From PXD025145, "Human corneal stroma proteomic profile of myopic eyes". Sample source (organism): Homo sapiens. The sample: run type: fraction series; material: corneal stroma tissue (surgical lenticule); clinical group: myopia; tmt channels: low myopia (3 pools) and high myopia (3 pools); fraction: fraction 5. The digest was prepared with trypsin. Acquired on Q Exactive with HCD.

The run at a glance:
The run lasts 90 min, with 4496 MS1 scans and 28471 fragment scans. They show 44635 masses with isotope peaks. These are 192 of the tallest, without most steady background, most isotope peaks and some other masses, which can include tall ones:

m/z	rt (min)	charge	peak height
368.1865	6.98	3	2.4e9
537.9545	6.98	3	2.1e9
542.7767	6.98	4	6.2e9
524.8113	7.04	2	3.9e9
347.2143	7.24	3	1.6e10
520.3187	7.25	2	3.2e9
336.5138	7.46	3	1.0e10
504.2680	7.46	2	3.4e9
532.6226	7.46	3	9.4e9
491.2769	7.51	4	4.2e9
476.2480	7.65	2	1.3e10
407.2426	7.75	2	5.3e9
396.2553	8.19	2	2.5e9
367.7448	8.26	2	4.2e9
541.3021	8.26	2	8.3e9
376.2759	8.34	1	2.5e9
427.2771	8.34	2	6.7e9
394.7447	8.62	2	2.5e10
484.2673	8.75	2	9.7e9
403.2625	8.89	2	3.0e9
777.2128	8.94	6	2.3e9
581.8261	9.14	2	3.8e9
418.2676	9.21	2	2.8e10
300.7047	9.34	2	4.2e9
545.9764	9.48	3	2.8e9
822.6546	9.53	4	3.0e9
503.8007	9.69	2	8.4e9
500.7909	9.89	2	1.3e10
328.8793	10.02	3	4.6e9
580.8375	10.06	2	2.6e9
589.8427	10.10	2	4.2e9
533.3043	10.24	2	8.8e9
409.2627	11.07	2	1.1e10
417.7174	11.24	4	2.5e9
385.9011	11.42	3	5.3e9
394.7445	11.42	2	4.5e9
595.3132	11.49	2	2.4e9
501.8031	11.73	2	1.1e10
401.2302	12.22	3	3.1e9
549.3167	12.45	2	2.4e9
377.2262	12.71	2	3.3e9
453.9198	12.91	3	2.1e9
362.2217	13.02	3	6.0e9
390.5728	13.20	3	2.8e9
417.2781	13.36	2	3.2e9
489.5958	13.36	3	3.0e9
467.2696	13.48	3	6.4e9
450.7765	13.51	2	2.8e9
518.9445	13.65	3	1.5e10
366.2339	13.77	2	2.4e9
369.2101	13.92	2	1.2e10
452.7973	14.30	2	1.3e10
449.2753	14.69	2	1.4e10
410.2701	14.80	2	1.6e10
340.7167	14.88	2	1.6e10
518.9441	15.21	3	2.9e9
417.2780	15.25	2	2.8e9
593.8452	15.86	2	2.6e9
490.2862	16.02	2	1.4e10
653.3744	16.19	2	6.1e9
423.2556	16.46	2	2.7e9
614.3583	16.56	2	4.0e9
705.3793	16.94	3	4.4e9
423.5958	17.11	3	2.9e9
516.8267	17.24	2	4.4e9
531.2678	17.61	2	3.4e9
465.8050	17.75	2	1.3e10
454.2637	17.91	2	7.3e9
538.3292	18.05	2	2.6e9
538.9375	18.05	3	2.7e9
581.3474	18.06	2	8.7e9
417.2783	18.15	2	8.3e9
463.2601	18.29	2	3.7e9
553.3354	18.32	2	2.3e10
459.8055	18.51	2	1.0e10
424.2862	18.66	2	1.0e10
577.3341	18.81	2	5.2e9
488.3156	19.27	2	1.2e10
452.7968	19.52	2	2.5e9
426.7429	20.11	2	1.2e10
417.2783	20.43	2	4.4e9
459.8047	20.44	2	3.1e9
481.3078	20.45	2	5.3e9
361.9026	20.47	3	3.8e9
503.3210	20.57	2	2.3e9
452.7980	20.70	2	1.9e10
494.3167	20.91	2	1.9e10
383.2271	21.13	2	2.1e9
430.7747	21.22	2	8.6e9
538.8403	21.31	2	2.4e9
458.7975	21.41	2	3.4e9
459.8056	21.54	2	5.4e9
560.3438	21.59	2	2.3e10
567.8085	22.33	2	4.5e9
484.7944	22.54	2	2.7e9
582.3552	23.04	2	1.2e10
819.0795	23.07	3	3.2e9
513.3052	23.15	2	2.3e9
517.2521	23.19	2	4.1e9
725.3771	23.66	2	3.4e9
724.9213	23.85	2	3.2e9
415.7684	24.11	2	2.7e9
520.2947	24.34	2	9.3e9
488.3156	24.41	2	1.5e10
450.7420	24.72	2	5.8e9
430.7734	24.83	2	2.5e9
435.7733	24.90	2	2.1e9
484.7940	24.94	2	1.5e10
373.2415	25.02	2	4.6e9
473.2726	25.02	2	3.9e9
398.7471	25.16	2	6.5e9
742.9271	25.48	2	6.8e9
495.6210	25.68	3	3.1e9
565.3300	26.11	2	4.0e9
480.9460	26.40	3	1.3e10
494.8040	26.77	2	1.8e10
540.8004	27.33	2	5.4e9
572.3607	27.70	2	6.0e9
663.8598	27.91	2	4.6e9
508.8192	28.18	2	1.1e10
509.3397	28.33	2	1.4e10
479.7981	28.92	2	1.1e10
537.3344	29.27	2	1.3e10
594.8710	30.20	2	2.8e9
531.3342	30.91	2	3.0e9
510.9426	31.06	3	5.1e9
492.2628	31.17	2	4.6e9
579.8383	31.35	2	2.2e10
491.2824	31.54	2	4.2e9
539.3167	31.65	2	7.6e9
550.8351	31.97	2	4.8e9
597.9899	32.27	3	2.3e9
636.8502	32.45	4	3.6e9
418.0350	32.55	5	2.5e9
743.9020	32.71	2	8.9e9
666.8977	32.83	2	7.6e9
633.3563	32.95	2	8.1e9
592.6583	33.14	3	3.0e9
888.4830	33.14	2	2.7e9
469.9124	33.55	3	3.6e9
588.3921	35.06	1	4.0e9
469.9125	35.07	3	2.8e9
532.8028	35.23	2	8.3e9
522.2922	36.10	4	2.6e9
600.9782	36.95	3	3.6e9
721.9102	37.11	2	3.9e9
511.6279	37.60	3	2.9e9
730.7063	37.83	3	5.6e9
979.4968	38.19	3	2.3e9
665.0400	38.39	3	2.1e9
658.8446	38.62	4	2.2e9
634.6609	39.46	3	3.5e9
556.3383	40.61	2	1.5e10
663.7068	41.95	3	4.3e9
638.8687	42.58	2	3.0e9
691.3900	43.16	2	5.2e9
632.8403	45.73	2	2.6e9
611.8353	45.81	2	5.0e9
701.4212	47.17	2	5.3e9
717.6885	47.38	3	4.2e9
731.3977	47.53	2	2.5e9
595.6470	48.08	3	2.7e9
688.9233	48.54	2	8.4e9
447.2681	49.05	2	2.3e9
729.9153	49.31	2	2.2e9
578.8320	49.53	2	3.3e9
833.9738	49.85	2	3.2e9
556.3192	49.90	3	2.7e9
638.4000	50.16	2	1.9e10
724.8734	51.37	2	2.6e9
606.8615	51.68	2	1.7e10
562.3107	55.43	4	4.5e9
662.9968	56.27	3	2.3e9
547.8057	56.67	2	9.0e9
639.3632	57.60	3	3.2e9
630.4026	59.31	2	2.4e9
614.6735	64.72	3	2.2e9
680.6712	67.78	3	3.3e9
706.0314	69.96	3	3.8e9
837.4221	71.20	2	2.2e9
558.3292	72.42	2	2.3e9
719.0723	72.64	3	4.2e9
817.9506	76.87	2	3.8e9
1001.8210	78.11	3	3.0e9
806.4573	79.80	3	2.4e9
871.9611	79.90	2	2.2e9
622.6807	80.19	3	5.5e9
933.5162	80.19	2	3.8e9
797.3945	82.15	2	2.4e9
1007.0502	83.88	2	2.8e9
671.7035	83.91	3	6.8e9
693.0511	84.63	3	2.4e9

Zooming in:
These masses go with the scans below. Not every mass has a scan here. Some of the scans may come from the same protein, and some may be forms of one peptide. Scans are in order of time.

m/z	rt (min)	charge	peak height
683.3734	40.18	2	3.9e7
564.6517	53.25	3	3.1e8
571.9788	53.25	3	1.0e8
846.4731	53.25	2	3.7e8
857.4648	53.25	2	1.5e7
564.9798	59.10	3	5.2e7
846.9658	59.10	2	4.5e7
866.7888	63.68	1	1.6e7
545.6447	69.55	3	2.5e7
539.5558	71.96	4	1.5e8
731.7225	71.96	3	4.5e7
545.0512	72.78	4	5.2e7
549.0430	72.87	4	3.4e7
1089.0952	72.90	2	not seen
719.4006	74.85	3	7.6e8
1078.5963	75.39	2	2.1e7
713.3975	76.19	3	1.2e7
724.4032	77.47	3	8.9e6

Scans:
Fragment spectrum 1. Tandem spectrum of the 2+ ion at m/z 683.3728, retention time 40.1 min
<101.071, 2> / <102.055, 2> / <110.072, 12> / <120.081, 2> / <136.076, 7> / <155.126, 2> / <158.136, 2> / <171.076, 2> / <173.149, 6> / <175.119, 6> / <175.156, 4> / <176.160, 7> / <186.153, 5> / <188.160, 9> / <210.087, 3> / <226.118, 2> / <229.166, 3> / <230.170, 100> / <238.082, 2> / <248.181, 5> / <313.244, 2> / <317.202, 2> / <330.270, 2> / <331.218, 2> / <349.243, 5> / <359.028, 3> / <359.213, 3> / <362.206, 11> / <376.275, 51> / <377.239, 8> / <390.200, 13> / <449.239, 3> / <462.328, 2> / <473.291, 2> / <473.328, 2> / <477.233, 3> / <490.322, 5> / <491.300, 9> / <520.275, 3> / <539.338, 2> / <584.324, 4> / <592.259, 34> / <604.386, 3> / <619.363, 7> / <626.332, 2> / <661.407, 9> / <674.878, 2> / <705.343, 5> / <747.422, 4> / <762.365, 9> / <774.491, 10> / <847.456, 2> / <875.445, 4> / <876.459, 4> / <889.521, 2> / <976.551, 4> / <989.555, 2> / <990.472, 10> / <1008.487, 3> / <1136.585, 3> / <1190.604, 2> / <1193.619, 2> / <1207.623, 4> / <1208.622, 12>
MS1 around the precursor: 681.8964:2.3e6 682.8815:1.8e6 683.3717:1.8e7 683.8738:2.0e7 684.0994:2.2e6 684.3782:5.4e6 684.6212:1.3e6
Candidate peptides:
* [TMT6plex]-C[Carbamidomethyl]SDLGLDK[TMT6plex]: 0.99
Source protein: Decorin (DCN, P07585)
Ions assigned: 376.275 y1 | 491.300 y2 | 604.386 y3 | 661.407 y4 | 774.491 y5 | 889.521 y6 | 976.551 y7 | 390.200 b1 | 477.233 b2 | 592.259 b3 | 705.343 b4 | 762.365 b5 | 875.445 b6 | 990.472 b7 | 473.291 y2-H2O | 362.206 a1 | 449.239 a2 | 847.456 a6 | 230.170 whole tag

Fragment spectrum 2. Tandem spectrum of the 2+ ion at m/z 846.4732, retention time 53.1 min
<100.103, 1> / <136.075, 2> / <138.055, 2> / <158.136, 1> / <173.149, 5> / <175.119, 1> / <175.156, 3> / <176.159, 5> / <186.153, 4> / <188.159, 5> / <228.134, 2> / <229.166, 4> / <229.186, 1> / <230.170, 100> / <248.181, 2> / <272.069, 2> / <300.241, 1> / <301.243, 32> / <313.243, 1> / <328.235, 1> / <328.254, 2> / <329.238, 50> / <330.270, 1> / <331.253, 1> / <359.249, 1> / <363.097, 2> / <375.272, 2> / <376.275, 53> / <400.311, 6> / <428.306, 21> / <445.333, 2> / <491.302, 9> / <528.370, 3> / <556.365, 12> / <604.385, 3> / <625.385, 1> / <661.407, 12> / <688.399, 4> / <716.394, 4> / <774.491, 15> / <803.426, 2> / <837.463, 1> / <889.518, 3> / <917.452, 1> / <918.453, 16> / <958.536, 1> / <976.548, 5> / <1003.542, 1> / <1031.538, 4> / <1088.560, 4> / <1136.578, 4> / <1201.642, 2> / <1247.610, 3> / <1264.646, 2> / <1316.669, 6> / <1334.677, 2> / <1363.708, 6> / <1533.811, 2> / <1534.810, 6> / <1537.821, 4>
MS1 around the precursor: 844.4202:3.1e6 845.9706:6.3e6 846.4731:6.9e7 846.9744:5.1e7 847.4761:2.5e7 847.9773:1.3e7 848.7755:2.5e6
Compared with scan 1, the neutral mass is about 326.20 Da heavier. Shared peaks include that scan's y1, y2, y3, y4, y5, y6 and y7. Shifted by that mass: that scan's b1 to 716.394 (b4 here), b2 to 803.426 (b5 here), b3 to 918.453 (b6 here), b4 to 1031.538 (b7 here), b5 to 1088.560 (b8 here).
Candidate peptides:
* [TMT6plex]-VVQC[Carbamidomethyl]SDLGLDK[TMT6plex]: 0.99
Source protein: Decorin (DCN, P07585)
Ions assigned: 376.275 y1 | 491.302 y2 | 604.385 y3 | 661.407 y4 | 774.491 y5 | 889.518 y6 | 976.548 y7 | 1136.578 y8 | 1264.646 y9 | 1363.708 y10 | 329.238 b1 | 428.306 b2 | 556.365 b3 | 716.394 b4 | 803.426 b5 | 918.453 b6 | 1031.538 b7 | 1088.560 b8 | 1201.642 b9 | 1316.669 b10 | 359.249 y1-NH3 | 958.536 y7-H2O | 1247.610 y9-NH3 | 301.243 a1 | 400.311 a2 | 528.370 a3 | 688.399 a4 | 1003.542 a7 | 837.463 precursor-H2O++ | 228.134 int. VQ | 363.097 int. C[Carbamidomethyl]SD | 230.170 whole tag

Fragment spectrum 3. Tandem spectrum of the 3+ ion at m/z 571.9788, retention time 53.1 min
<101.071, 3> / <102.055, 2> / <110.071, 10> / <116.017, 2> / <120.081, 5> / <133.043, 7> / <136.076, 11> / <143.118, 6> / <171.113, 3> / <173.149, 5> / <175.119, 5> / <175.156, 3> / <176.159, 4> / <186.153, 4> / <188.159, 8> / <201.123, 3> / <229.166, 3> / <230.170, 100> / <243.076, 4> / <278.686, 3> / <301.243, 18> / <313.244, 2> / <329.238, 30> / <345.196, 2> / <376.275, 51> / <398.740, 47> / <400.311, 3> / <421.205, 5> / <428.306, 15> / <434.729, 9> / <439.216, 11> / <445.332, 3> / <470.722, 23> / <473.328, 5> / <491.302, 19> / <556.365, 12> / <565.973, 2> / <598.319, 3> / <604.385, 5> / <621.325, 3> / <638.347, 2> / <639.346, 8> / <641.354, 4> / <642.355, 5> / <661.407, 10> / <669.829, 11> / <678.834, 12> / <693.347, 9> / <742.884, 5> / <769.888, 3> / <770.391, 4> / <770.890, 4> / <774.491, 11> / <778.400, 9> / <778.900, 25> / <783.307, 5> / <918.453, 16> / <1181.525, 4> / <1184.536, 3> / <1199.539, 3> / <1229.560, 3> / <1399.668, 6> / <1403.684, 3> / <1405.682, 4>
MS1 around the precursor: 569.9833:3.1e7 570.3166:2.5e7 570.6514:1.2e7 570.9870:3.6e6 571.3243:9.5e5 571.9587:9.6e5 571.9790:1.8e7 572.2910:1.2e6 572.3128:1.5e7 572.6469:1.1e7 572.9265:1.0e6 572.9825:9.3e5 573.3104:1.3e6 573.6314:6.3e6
Compared with scan 2, the neutral mass is about 21.98 Da heavier. Recurring here: scan 2's b1, b2, b3, y1, y2, y3, y4 and y5.
Candidate peptides:
* [TMT6plex]-VVQC[Carbamidomethyl]SDLGLDK[TMT6plex], carrying a sodium ion in place of a proton (+21.982 Da) at an undetermined site: 0.90
Source protein: Decorin (DCN, P07585)
Ions assigned: 376.275 y1 | 491.302 y2 | 604.385 y3 | 661.407 y4 | 774.491 y5 | 693.347 y10++ | 329.238 b1 | 428.306 b2 | 556.365 b3 | 301.243 a1 | 400.311 a2 | 565.973 precursor-H2O+++ | 421.205 int. D[Cation:Na]LGL | 101.071 imm Q | 133.043 imm C(cam) | 230.170 whole tag

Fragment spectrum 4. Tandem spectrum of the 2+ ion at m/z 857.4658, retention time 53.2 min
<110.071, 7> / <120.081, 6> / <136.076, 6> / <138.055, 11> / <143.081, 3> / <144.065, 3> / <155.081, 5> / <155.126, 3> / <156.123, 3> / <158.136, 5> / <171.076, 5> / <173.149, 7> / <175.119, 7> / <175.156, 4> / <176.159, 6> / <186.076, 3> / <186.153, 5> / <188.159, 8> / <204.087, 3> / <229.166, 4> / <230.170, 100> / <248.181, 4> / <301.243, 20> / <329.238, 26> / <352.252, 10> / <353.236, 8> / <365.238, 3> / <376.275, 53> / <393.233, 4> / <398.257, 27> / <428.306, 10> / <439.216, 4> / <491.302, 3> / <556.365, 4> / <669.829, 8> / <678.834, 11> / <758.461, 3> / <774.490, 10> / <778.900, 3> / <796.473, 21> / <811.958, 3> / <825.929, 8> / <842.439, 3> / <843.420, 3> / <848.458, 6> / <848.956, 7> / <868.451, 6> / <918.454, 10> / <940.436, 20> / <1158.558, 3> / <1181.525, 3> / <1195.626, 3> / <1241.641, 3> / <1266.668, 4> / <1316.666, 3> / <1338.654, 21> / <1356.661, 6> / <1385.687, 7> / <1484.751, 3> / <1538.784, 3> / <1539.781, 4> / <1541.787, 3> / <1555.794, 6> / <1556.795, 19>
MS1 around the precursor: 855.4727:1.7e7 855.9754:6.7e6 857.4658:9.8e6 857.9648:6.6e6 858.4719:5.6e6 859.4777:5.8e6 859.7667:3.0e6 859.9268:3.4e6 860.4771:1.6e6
Same neutral mass as scan 3, at another charge and at about the same time. Recurring here: that scan's b1, b2, b3, y1, y2 and y5.
Candidate peptides:
* [TMT6plex]-VVQC[Carbamidomethyl]SDLGLDK[TMT6plex] plus a sodium ion in place of a proton (+21.982 Da), site not determined: 0.90
Source protein: Decorin (DCN, P07585)
Ions assigned: 376.275 y1 | 491.302 y2 | 774.490 y5 | 1158.558 y8 | 1385.687 y10 | 329.238 b1 | 428.306 b2 | 556.365 b3 | 940.436 b6 | 1338.654 b10 | 301.243 a1 | 848.458 precursor-H2O++ | 848.956 precursor-NH3++ | 230.170 whole tag

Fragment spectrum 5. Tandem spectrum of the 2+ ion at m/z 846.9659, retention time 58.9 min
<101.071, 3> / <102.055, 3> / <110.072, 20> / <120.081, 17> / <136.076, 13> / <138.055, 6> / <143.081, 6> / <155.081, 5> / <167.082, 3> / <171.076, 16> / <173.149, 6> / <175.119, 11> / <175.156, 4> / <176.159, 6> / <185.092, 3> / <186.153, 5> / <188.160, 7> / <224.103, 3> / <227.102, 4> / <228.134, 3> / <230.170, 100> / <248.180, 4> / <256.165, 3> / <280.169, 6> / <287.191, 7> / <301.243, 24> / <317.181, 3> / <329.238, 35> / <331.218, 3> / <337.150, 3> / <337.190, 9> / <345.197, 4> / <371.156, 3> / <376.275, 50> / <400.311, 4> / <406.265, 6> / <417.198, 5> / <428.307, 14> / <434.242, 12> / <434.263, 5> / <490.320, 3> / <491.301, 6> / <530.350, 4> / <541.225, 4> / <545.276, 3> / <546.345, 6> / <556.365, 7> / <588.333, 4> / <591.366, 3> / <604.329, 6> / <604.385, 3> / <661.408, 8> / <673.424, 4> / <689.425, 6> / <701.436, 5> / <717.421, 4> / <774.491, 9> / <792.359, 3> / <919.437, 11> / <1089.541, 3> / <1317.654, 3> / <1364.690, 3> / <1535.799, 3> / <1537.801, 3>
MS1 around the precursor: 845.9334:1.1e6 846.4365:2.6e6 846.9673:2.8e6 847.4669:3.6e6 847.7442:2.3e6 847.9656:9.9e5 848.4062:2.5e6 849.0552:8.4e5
Candidate peptides: unassigned

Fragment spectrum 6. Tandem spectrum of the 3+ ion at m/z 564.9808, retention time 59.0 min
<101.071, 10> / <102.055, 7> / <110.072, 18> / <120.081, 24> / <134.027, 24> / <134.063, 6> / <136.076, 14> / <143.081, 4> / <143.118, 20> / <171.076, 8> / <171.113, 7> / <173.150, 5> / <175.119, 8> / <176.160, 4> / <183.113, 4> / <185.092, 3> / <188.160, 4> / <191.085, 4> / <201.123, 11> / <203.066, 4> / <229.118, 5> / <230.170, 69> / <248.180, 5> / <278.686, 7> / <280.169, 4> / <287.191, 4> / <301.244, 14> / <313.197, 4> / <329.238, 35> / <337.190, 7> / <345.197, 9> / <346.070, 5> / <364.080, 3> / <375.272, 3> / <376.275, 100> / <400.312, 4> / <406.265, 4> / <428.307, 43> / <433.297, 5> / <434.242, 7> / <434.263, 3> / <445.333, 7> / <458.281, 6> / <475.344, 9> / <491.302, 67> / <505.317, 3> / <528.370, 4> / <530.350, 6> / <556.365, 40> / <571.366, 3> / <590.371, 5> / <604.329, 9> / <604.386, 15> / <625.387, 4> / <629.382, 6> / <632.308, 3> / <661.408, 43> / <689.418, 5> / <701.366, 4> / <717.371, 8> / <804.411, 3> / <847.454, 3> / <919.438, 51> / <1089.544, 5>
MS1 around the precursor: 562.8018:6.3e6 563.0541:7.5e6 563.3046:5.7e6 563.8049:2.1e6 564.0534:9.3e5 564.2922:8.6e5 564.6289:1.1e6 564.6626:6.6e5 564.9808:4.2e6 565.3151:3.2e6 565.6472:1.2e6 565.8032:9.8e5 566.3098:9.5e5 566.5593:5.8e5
Candidate peptides:
* [TMT6plex]-VVQ[Deamidated]C[Carbamidomethyl]SDLGLDK[TMT6plex]: 0.25
Source protein: Decorin (DCN, P07585), if the peptide is right
Ions assigned: 376.275 y1 | 491.302 y2 | 604.386 y3 | 661.408 y4 | 329.238 b1 | 428.307 b2 | 804.411 b5 | 919.438 b6 | 1089.544 b8 | 301.244 a1 | 400.312 a2 | 143.118 int. LG-CO | 171.113 int. LG | 201.123 int. VQ[Deamidated]-CO | 203.066 int. SD | 229.118 int. VQ[Deamidated] | 230.170 whole tag

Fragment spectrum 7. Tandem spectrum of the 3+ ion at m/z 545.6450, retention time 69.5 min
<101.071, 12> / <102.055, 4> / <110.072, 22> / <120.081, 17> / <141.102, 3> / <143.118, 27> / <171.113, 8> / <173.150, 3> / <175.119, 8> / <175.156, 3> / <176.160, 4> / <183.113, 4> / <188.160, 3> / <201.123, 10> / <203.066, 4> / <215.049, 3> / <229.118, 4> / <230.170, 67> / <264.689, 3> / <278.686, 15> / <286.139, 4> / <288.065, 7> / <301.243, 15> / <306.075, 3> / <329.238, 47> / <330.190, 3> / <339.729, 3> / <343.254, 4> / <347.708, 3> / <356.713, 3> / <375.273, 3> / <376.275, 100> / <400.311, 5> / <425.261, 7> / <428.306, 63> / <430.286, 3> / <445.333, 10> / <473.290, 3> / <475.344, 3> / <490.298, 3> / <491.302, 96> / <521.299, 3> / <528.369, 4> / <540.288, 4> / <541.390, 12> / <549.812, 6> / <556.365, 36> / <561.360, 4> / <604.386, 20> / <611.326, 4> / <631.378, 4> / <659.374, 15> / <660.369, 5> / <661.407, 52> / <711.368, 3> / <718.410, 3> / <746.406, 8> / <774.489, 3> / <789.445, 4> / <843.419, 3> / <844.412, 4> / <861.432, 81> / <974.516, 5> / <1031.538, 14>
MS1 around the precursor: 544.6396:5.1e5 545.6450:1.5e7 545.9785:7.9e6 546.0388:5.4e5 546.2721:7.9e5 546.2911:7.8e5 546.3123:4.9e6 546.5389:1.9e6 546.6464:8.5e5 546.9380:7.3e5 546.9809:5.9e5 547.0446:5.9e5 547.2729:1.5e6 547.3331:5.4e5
Compared with scan 2, this peptide measures about 57.02 Da lighter. Recurring here: scan 2's b1, b2, b3, y1, y2, y3, y4 and y5. Moved by the same mass: scan 2's b4 to 659.374, b5 to 746.406, b6 to 861.432, b7 to 974.516, b8 to 1031.538.
Candidate peptides:
* [TMT6plex]-VVQCSDLGLDK[TMT6plex]: 0.99
Source protein: Decorin (DCN, P07585)
Ions assigned: 376.275 y1 | 491.302 y2 | 604.386 y3 | 661.407 y4 | 774.489 y5 | 540.288 y8++ | 329.238 b1 | 428.306 b2 | 556.365 b3 | 659.374 b4 | 746.406 b5 | 861.432 b6 | 974.516 b7 | 1031.538 b8 | 473.290 y2-H2O | 843.419 b6-H2O | 844.412 b6-NH3 | 301.243 a1 | 400.311 a2 | 528.369 a3 | 631.378 a4 | 718.410 a5 | 143.118 int. LG-CO | 171.113 int. LG | 201.123 int. DL-CO | 203.066 int. SD | 229.118 int. DL | 286.139 int. DLG | 288.065 int. CSD-H2O | 306.075 int. CSD | 101.071 imm Q | 230.170 whole tag

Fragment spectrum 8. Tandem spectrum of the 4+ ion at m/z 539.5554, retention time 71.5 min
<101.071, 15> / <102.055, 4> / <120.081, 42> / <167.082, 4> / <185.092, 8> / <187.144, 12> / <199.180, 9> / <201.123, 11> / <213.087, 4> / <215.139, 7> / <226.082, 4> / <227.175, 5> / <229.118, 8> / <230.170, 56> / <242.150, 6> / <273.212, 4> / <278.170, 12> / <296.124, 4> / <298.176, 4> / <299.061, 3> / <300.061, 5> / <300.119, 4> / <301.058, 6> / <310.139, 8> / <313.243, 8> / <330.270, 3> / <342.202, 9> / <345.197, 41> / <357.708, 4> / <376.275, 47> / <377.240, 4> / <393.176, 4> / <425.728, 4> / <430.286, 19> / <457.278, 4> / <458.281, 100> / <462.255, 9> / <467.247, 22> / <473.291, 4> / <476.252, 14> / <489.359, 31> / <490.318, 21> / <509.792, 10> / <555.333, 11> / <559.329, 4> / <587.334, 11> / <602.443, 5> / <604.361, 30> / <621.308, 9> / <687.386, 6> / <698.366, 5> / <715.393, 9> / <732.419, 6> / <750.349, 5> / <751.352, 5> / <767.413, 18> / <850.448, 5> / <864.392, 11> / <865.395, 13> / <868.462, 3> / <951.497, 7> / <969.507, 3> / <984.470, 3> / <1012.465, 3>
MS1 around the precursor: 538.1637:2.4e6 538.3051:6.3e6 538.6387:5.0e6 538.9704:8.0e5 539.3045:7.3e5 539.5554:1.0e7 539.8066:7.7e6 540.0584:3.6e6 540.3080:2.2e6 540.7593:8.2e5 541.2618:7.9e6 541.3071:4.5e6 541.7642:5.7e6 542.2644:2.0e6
Candidate peptides:
* [TMT6plex]-DLPPDTTLLDLQNNK[TMT6plex]: 0.99
Source protein: Decorin (DCN, P07585)
Ions assigned: 376.275 y1 | 490.318 y2 | 604.361 y3 | 732.419 y4 | 345.197 b1 | 458.281 b2 | 555.333 b3 | 767.413 b5 | 868.462 b6 | 969.507 b7 | 473.291 y2-NH3 | 587.334 y3-NH3 | 715.393 y4-NH3 | 850.448 b6-H2O | 951.497 b7-H2O | 430.286 a2 | 185.092 int. PD-CO | 187.144 int. TL-CO | 199.180 int. LL-CO | 201.123 int. LD-CO | 213.087 int. PD | 215.139 int. TL | 227.175 int. LL | 229.118 int. LD | 242.150 int. LQ | 310.139 int. PPD | 342.202 int. LLD | 101.071 imm Q | 230.170 whole tag
Looks chimeric with: [TMT6plex]-FEDENFILK[TMT6plex] [z=3] - 489.359 y2 | 602.443 y3 | 621.308 b3 | 750.349 b4 | 864.392 b5

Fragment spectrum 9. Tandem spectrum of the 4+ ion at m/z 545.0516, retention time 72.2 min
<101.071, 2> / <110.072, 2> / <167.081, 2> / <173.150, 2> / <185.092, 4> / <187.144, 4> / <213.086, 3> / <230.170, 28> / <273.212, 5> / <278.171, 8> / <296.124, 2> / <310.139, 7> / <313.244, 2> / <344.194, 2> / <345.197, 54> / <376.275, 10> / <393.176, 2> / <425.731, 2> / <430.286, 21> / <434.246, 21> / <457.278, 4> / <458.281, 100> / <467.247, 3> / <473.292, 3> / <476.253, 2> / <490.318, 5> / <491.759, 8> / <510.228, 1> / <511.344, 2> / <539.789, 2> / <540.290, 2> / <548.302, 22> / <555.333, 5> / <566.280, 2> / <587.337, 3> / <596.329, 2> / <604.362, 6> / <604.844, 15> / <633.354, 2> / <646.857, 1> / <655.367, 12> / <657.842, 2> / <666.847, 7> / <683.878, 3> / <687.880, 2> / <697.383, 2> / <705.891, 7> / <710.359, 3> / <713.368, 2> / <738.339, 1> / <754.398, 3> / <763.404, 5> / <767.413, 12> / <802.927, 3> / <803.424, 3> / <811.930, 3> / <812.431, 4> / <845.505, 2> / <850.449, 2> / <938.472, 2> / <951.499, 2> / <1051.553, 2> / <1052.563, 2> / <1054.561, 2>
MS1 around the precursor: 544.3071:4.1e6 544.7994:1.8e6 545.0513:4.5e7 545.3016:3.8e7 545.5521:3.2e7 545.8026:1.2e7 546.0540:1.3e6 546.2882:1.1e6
Against scan 8, the neutral mass is about 21.98 Da heavier. Recurring here: that scan's b1, b2, b3, b5, y1, y2 and y3.
Candidate peptides:
* [TMT6plex]-DLPPDTTLLDLQNNK[TMT6plex] with a sodium ion in place of a proton (+21.982 Da); the site is not settled: 0.90
Source protein: Decorin (DCN, P07585)
Ions assigned: 376.275 y1 | 490.318 y2 | 604.362 y3 | 845.505 y5 | 491.759 y6++ | 548.302 y7++ | 604.844 y8++ | 655.367 y9++ | 705.891 y10++ | 763.404 y11++ | 811.930 y12++ | 345.197 b1 | 458.281 b2 | 555.333 b3 | 767.413 b5 | 473.292 y2-NH3 | 587.337 y3-NH3 | 539.789 y7-NH3++ | 596.329 y8-NH3++ | 646.857 y9-NH3++ | 697.383 y10-NH3++ | 754.398 y11-H2O++ | 802.927 y12-H2O++ | 803.424 y12-NH3++ | 850.449 b6-H2O | 951.499 b7-H2O | 430.286 a2 | 185.092 int. PD-CO | 213.086 int. PD | 310.139 int. PPD | 101.071 imm Q | 230.170 whole tag | 540.290 y7-NH3++ iso1 | 812.431 y12++ iso1

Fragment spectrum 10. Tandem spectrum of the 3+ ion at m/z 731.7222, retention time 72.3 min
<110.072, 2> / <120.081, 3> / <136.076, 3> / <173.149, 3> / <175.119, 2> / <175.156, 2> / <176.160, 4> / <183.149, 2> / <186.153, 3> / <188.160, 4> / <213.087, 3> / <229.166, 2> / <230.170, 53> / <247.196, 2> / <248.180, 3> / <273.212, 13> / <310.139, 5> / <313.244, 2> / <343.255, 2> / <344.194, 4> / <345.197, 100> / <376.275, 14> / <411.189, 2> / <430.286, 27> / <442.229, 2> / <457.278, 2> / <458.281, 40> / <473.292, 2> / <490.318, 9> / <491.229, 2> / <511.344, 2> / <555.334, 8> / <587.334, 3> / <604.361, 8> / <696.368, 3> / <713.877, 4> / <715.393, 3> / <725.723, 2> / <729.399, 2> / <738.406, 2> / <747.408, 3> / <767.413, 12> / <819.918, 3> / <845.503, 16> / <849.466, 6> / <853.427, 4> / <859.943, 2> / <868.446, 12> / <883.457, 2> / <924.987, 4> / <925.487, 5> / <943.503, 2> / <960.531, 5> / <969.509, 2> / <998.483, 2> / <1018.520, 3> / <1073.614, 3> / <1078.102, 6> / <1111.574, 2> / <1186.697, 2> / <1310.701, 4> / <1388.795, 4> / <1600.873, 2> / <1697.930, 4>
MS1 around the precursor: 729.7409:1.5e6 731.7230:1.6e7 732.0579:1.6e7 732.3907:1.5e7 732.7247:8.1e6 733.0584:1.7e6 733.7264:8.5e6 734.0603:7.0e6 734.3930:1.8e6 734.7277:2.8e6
Candidate peptides: unidentified

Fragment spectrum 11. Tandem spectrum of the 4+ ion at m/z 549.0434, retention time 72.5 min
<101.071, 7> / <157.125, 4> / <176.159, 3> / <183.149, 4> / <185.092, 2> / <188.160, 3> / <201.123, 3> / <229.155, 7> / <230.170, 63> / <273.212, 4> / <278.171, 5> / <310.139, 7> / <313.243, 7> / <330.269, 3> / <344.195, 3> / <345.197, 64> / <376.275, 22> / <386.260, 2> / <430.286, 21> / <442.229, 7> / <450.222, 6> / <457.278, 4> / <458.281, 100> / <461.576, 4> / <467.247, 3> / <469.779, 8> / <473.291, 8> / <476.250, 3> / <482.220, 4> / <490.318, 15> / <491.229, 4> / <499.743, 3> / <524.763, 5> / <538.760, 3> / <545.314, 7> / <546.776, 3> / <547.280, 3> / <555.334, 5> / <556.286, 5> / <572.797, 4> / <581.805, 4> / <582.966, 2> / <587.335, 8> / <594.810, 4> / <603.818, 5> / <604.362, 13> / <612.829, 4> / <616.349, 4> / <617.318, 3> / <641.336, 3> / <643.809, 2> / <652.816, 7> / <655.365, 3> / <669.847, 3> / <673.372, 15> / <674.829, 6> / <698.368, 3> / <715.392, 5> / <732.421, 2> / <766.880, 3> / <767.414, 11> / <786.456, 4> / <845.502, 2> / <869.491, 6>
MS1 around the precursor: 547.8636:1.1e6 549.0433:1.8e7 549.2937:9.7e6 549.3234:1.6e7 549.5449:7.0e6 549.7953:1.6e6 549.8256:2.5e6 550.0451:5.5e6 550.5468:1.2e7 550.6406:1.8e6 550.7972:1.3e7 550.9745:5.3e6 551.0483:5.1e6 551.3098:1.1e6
Against scan 8, this peptide measures about 37.95 Da heavier. The peaks in common include that scan's b1, b2, b3, b5, y1, y2, y3 and y4.
Candidate peptides:
* [TMT6plex]-DLPPDTTLLDLQNNK[TMT6plex] plus a calcium ion in place of two protons (+37.947 Da), site not determined: 0.90
Source protein: Decorin (DCN, P07585)
Ions assigned: 376.275 y1 | 490.318 y2 | 604.362 y3 | 732.421 y4 | 845.502 y5 | 499.743 y6++ | 556.286 y7++ | 612.829 y8++ | 345.197 b1 | 458.281 b2 | 555.334 b3 | 767.414 b5 | 473.291 y2-NH3 | 587.335 y3-NH3 | 715.392 y4-NH3 | 491.229 y6-NH3++ | 547.280 y7-H2O++ | 603.818 y8-H2O++ | 430.286 a2 | 310.139 int. PPD | 101.071 imm Q | 230.170 whole tag

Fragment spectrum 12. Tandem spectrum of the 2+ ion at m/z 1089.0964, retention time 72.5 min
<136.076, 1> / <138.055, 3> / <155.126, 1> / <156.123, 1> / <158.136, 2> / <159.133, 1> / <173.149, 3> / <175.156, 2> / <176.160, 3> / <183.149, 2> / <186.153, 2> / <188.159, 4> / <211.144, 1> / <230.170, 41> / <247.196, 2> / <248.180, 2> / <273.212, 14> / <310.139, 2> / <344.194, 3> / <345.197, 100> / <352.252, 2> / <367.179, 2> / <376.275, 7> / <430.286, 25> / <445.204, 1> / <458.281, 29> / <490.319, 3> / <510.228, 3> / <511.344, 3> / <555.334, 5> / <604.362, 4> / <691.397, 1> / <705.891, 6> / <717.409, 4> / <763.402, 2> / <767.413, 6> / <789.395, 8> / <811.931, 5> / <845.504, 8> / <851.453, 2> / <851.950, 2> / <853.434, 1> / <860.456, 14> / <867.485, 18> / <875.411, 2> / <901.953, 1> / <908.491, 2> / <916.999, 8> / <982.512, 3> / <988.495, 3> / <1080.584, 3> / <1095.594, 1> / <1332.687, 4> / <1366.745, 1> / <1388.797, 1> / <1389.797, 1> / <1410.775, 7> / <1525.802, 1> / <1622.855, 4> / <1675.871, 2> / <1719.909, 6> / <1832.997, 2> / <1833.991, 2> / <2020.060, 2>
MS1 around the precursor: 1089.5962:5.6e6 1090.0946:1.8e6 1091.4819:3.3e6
The same neutral mass as scan 9, at another charge and at about the same time. Shared peaks include scan 9's b5, y1, y2, y3, y5, y10++, y11++ and y12++.
Candidate peptides:
* [TMT6plex]-DLPPDTTLLDLQNNK[TMT6plex] with a sodium ion in place of a proton (+21.982 Da) (unlocalised): 0.90
Source protein: Decorin (DCN, P07585)
Ions assigned: 376.275 y1 | 490.319 y2 | 604.362 y3 | 845.504 y5 | 982.512 y6 | 1095.594 y7 | 1410.775 y10 | 705.891 y10++ | 1525.802 y11 | 763.402 y11++ | 1622.855 y12 | 811.931 y12++ | 1719.909 y13 | 860.456 y13++ | 1832.997 y14 | 916.999 y14++ | 345.197 b1 | 458.281 b2 | 555.334 b3 | 767.413 b5 | 1332.687 b10 | 851.453 y13-H2O++ | 851.950 y13-NH3++ | 908.491 y14-NH3++ | 430.286 a2 | 1080.584 precursor-NH3++ | 183.149 int. LP-CO | 211.144 int. LP | 310.139 int. PPD | 230.170 whole tag | 1833.991 y14 iso1

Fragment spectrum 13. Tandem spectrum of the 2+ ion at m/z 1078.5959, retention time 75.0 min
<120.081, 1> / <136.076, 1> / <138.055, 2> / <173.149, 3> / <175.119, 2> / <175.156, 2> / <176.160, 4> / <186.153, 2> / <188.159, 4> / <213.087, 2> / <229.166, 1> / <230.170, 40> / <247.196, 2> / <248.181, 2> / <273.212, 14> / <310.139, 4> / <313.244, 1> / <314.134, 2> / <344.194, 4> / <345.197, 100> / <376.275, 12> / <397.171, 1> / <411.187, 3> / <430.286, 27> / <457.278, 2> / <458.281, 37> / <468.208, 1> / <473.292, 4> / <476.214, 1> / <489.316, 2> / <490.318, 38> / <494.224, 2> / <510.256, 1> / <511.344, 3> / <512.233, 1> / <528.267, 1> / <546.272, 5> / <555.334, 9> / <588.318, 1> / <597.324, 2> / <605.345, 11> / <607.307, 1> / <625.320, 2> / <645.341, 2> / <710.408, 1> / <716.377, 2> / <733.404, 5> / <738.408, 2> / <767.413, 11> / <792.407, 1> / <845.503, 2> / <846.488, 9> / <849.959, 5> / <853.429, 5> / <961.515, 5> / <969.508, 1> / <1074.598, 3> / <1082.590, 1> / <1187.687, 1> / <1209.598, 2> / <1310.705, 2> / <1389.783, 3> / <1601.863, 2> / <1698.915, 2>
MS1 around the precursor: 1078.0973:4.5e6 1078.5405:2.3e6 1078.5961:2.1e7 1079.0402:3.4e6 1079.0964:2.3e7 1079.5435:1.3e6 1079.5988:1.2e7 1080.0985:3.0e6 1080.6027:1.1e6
Compared with scan 8, this peptide measures about 0.98 Da heavier. Recurring here: that scan's b1, b2, b3, b5, b7, y1 and y2. Shifted by that mass: scan 8's y3 to 605.345, y4 to 733.404.
Candidate peptides:
* [TMT6plex]-DLPPDTTLLDLQN[Deamidated]NK[TMT6plex]: 0.99
Source protein: Decorin (DCN, P07585)
Ions assigned: 376.275 y1 | 490.318 y2 | 605.345 y3 | 733.404 y4 | 846.488 y5 | 961.515 y6 | 1074.598 y7 | 1187.687 y8 | 1389.783 y10 | 1601.863 y12 | 1698.915 y13 | 849.959 y13++ | 345.197 b1 | 458.281 b2 | 555.334 b3 | 767.413 b5 | 969.508 b7 | 1082.590 b8 | 1310.705 b10 | 473.292 y2-NH3 | 588.318 y3-NH3 | 716.377 y4-NH3 | 430.286 a2 | 213.087 int. PD | 310.139 int. PPD | 314.134 int. PDT | 411.187 int. PPDT | 512.233 int. PPDTT | 528.267 int. PDTTL | 625.320 int. PPDTTL | 230.170 whole tag

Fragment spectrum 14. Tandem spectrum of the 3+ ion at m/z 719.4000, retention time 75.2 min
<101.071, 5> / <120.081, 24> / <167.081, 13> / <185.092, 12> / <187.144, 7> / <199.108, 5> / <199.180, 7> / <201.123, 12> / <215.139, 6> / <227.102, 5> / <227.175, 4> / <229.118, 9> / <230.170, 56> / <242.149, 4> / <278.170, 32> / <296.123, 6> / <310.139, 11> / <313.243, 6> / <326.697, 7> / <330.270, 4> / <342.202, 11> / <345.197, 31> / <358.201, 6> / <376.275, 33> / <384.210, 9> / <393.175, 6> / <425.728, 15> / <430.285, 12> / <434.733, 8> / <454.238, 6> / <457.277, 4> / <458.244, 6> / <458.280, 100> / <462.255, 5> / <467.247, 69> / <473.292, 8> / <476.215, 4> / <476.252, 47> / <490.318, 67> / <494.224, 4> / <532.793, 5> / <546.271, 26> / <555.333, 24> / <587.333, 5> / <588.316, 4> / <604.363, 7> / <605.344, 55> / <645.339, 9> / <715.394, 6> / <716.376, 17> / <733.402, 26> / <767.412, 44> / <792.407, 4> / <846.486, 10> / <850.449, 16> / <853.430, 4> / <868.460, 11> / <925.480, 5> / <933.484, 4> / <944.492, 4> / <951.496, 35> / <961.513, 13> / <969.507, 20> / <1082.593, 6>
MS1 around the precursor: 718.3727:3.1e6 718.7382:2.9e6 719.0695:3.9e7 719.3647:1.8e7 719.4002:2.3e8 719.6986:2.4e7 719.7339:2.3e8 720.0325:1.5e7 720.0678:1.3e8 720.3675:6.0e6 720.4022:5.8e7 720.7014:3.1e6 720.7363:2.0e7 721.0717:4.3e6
Same neutral mass as scan 13, at another charge and at about the same time. Recurring here: scan 13's b7, b8, y1, y2, y3, y4, y5 and y6.
Candidate peptides:
* [TMT6plex]-DLPPDTTLLDLQN[Deamidated]NK[TMT6plex]: 0.99
Source protein: Decorin (DCN, P07585)
Ions assigned: 376.275 y1 | 490.318 y2 | 605.344 y3 | 733.402 y4 | 846.486 y5 | 961.513 y6 | 345.197 b1 | 458.280 b2 | 555.333 b3 | 767.412 b5 | 868.460 b6 | 969.507 b7 | 1082.593 b8 | 473.292 y2-NH3 | 587.333 y3-H2O | 588.316 y3-NH3 | 715.394 y4-H2O | 716.376 y4-NH3 | 944.492 y6-NH3 | 850.449 b6-H2O | 951.496 b7-H2O | 430.285 a2 | 187.144 int. TL-CO | 199.180 int. LL-CO | 201.123 int. LD-CO | 215.139 int. TL | 227.175 int. LL | 229.118 int. LD | 242.149 int. LQ | 310.139 int. PPD | 342.202 int. LLD | 101.071 imm Q | 230.170 whole tag

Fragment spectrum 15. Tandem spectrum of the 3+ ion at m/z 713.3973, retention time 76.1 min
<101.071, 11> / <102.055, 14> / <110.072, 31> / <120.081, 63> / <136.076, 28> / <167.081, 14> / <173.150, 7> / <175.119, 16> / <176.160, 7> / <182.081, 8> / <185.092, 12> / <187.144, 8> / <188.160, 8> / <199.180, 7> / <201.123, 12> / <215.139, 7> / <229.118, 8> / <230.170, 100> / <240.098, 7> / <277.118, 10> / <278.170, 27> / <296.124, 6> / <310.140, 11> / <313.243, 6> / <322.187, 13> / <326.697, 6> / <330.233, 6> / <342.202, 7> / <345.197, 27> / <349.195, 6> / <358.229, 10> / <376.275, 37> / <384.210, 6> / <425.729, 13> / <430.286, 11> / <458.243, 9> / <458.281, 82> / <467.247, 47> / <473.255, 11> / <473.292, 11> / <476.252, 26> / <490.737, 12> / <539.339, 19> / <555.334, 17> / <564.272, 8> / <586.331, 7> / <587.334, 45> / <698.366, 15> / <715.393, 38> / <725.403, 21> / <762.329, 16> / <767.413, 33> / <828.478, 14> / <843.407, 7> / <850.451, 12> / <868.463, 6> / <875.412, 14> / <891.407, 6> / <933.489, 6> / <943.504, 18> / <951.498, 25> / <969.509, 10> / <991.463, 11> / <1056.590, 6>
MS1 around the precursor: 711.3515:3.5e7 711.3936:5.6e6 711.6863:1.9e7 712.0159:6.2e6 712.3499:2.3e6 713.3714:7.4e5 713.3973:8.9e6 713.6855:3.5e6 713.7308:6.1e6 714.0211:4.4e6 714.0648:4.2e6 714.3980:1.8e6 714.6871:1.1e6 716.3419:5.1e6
Against scan 8, this peptide measures about 17.02 Da lighter. Recurring here: that scan's b1, b2, b3, b5, b6, b7 and y1. Moved by the same mass: that scan's y2 to 473.292, y3 to 587.334, y4 to 715.393.
Candidate peptides:
* [TMT6plex]-DLPPDTTLLDLQNN[Ammonia-loss]K[TMT6plex]: 0.55
* [TMT6plex]-DLPPDTTLLDLQN[Ammonia-loss]NK[TMT6plex]: 0.20
The site of the modification is ambiguous.
Source protein: Decorin (DCN, P07585), if the peptide is right
Ions assigned (first sequence): 376.275 y1 | 473.292 y2 | 587.334 y3 | 715.393 y4 | 828.478 y5 | 943.504 y6 | 1056.590 y7 | 345.197 b1 | 458.281 b2 | 555.334 b3 | 767.413 b5 | 868.463 b6 | 969.509 b7 | 698.366 y4-NH3 | 850.451 b6-H2O | 951.498 b7-H2O | 430.286 a2 | 310.140 int. PPD | 342.202 int. LLD | 101.071 imm Q | 230.170 whole tag

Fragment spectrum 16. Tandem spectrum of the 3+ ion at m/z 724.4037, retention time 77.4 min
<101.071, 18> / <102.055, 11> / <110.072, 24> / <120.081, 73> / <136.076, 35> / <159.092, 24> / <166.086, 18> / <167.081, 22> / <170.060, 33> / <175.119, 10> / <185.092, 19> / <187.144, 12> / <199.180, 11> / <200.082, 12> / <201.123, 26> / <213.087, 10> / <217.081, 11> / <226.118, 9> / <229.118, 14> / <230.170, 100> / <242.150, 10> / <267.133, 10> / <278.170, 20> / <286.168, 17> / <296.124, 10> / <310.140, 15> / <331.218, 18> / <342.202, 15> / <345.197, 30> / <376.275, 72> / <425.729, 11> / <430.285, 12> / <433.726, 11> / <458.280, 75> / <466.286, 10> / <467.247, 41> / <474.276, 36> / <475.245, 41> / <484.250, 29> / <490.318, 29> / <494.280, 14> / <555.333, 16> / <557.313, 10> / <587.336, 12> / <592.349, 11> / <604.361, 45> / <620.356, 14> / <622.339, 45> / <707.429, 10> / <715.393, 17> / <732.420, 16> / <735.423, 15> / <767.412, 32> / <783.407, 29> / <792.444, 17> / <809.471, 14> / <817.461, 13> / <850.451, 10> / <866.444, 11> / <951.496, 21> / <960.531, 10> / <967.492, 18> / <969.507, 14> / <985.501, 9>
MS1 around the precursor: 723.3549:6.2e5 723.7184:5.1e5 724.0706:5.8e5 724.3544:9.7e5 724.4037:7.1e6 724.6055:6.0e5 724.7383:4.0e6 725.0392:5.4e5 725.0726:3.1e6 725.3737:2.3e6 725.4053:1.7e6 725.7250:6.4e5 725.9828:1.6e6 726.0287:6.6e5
Compared with scan 8, this peptide measures about 16.00 Da heavier. Shared peaks include that scan's b1, b2, b3, y1, y2, y3 and y4. Moved by the same mass: that scan's b5 to 783.407, b7 to 985.501.
Candidate peptides:
* [TMT6plex]-DLPP[Oxidation]DTTLLDLQNNK[TMT6plex]: 0.65
Source protein: Decorin (DCN, P07585), if the peptide is right
Ions assigned: 376.275 y1 | 490.318 y2 | 604.361 y3 | 732.420 y4 | 960.531 y6 | 345.197 b1 | 458.280 b2 | 555.333 b3 | 783.407 b5 | 985.501 b7 | 587.336 y3-NH3 | 715.393 y4-NH3 | 866.444 b6-H2O | 967.492 b7-H2O | 430.285 a2 | 342.202 int. LLD | 101.071 imm Q | 230.170 whole tag

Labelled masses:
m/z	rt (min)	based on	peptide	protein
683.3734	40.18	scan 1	[TMT6plex]-C[Carbamidomethyl]SDLGLDK[TMT6plex]	DCN
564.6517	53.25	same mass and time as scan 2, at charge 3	[TMT6plex]-VVQC[Carbamidomethyl]SDLGLDK[TMT6plex]	DCN
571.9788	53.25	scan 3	[TMT6plex]-VVQC[Carbamidomethyl]SDLGLDK[TMT6plex] and a sodium ion in place of a proton (+21.982 Da), position not fixed by the fragments	DCN
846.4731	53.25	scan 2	[TMT6plex]-VVQC[Carbamidomethyl]SDLGLDK[TMT6plex]	DCN
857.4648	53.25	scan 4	[TMT6plex]-VVQC[Carbamidomethyl]SDLGLDK[TMT6plex] and a sodium ion in place of a proton (+21.982 Da), position not fixed by the fragments	DCN
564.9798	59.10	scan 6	[TMT6plex]-VVQ[Deamidated]C[Carbamidomethyl]SDLGLDK[TMT6plex] (only a guess)	DCN, if the peptide is right
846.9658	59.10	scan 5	unknown	-
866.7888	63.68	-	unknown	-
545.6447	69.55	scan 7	[TMT6plex]-VVQCSDLGLDK[TMT6plex]	DCN
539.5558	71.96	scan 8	[TMT6plex]-DLPPDTTLLDLQNNK[TMT6plex]	DCN
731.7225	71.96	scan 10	unknown	-
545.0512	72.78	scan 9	[TMT6plex]-DLPPDTTLLDLQNNK[TMT6plex] and a sodium ion in place of a proton (+21.982 Da), position not fixed by the fragments	DCN
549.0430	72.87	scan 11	[TMT6plex]-DLPPDTTLLDLQNNK[TMT6plex] with a calcium ion in place of two protons (+37.947 Da); the site is not settled	DCN
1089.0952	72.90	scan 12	[TMT6plex]-DLPPDTTLLDLQNNK[TMT6plex] + a sodium ion in place of a proton (+21.982 Da) (site open)	DCN
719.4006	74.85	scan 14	[TMT6plex]-DLPPDTTLLDLQN[Deamidated]NK[TMT6plex]	DCN
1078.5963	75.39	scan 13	[TMT6plex]-DLPPDTTLLDLQN[Deamidated]NK[TMT6plex]	DCN
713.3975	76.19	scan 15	[TMT6plex]-DLPPDTTLLDLQNN[Ammonia-loss]K[TMT6plex] (uncertain)	DCN, if the peptide is right
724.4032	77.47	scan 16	[TMT6plex]-DLPP[Oxidation]DTTLLDLQNNK[TMT6plex] (uncertain)	DCN, if the peptide is right

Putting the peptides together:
- Scans 1, 2, 3, 4, 7, 8, 9, 11, 12, 13 and 14: 3 peptides of Decorin (DCN, P07585). These scans cover residues 64-74 and 78-92 of its 359 residues. Scans 6, 15 and 16 may belong here too.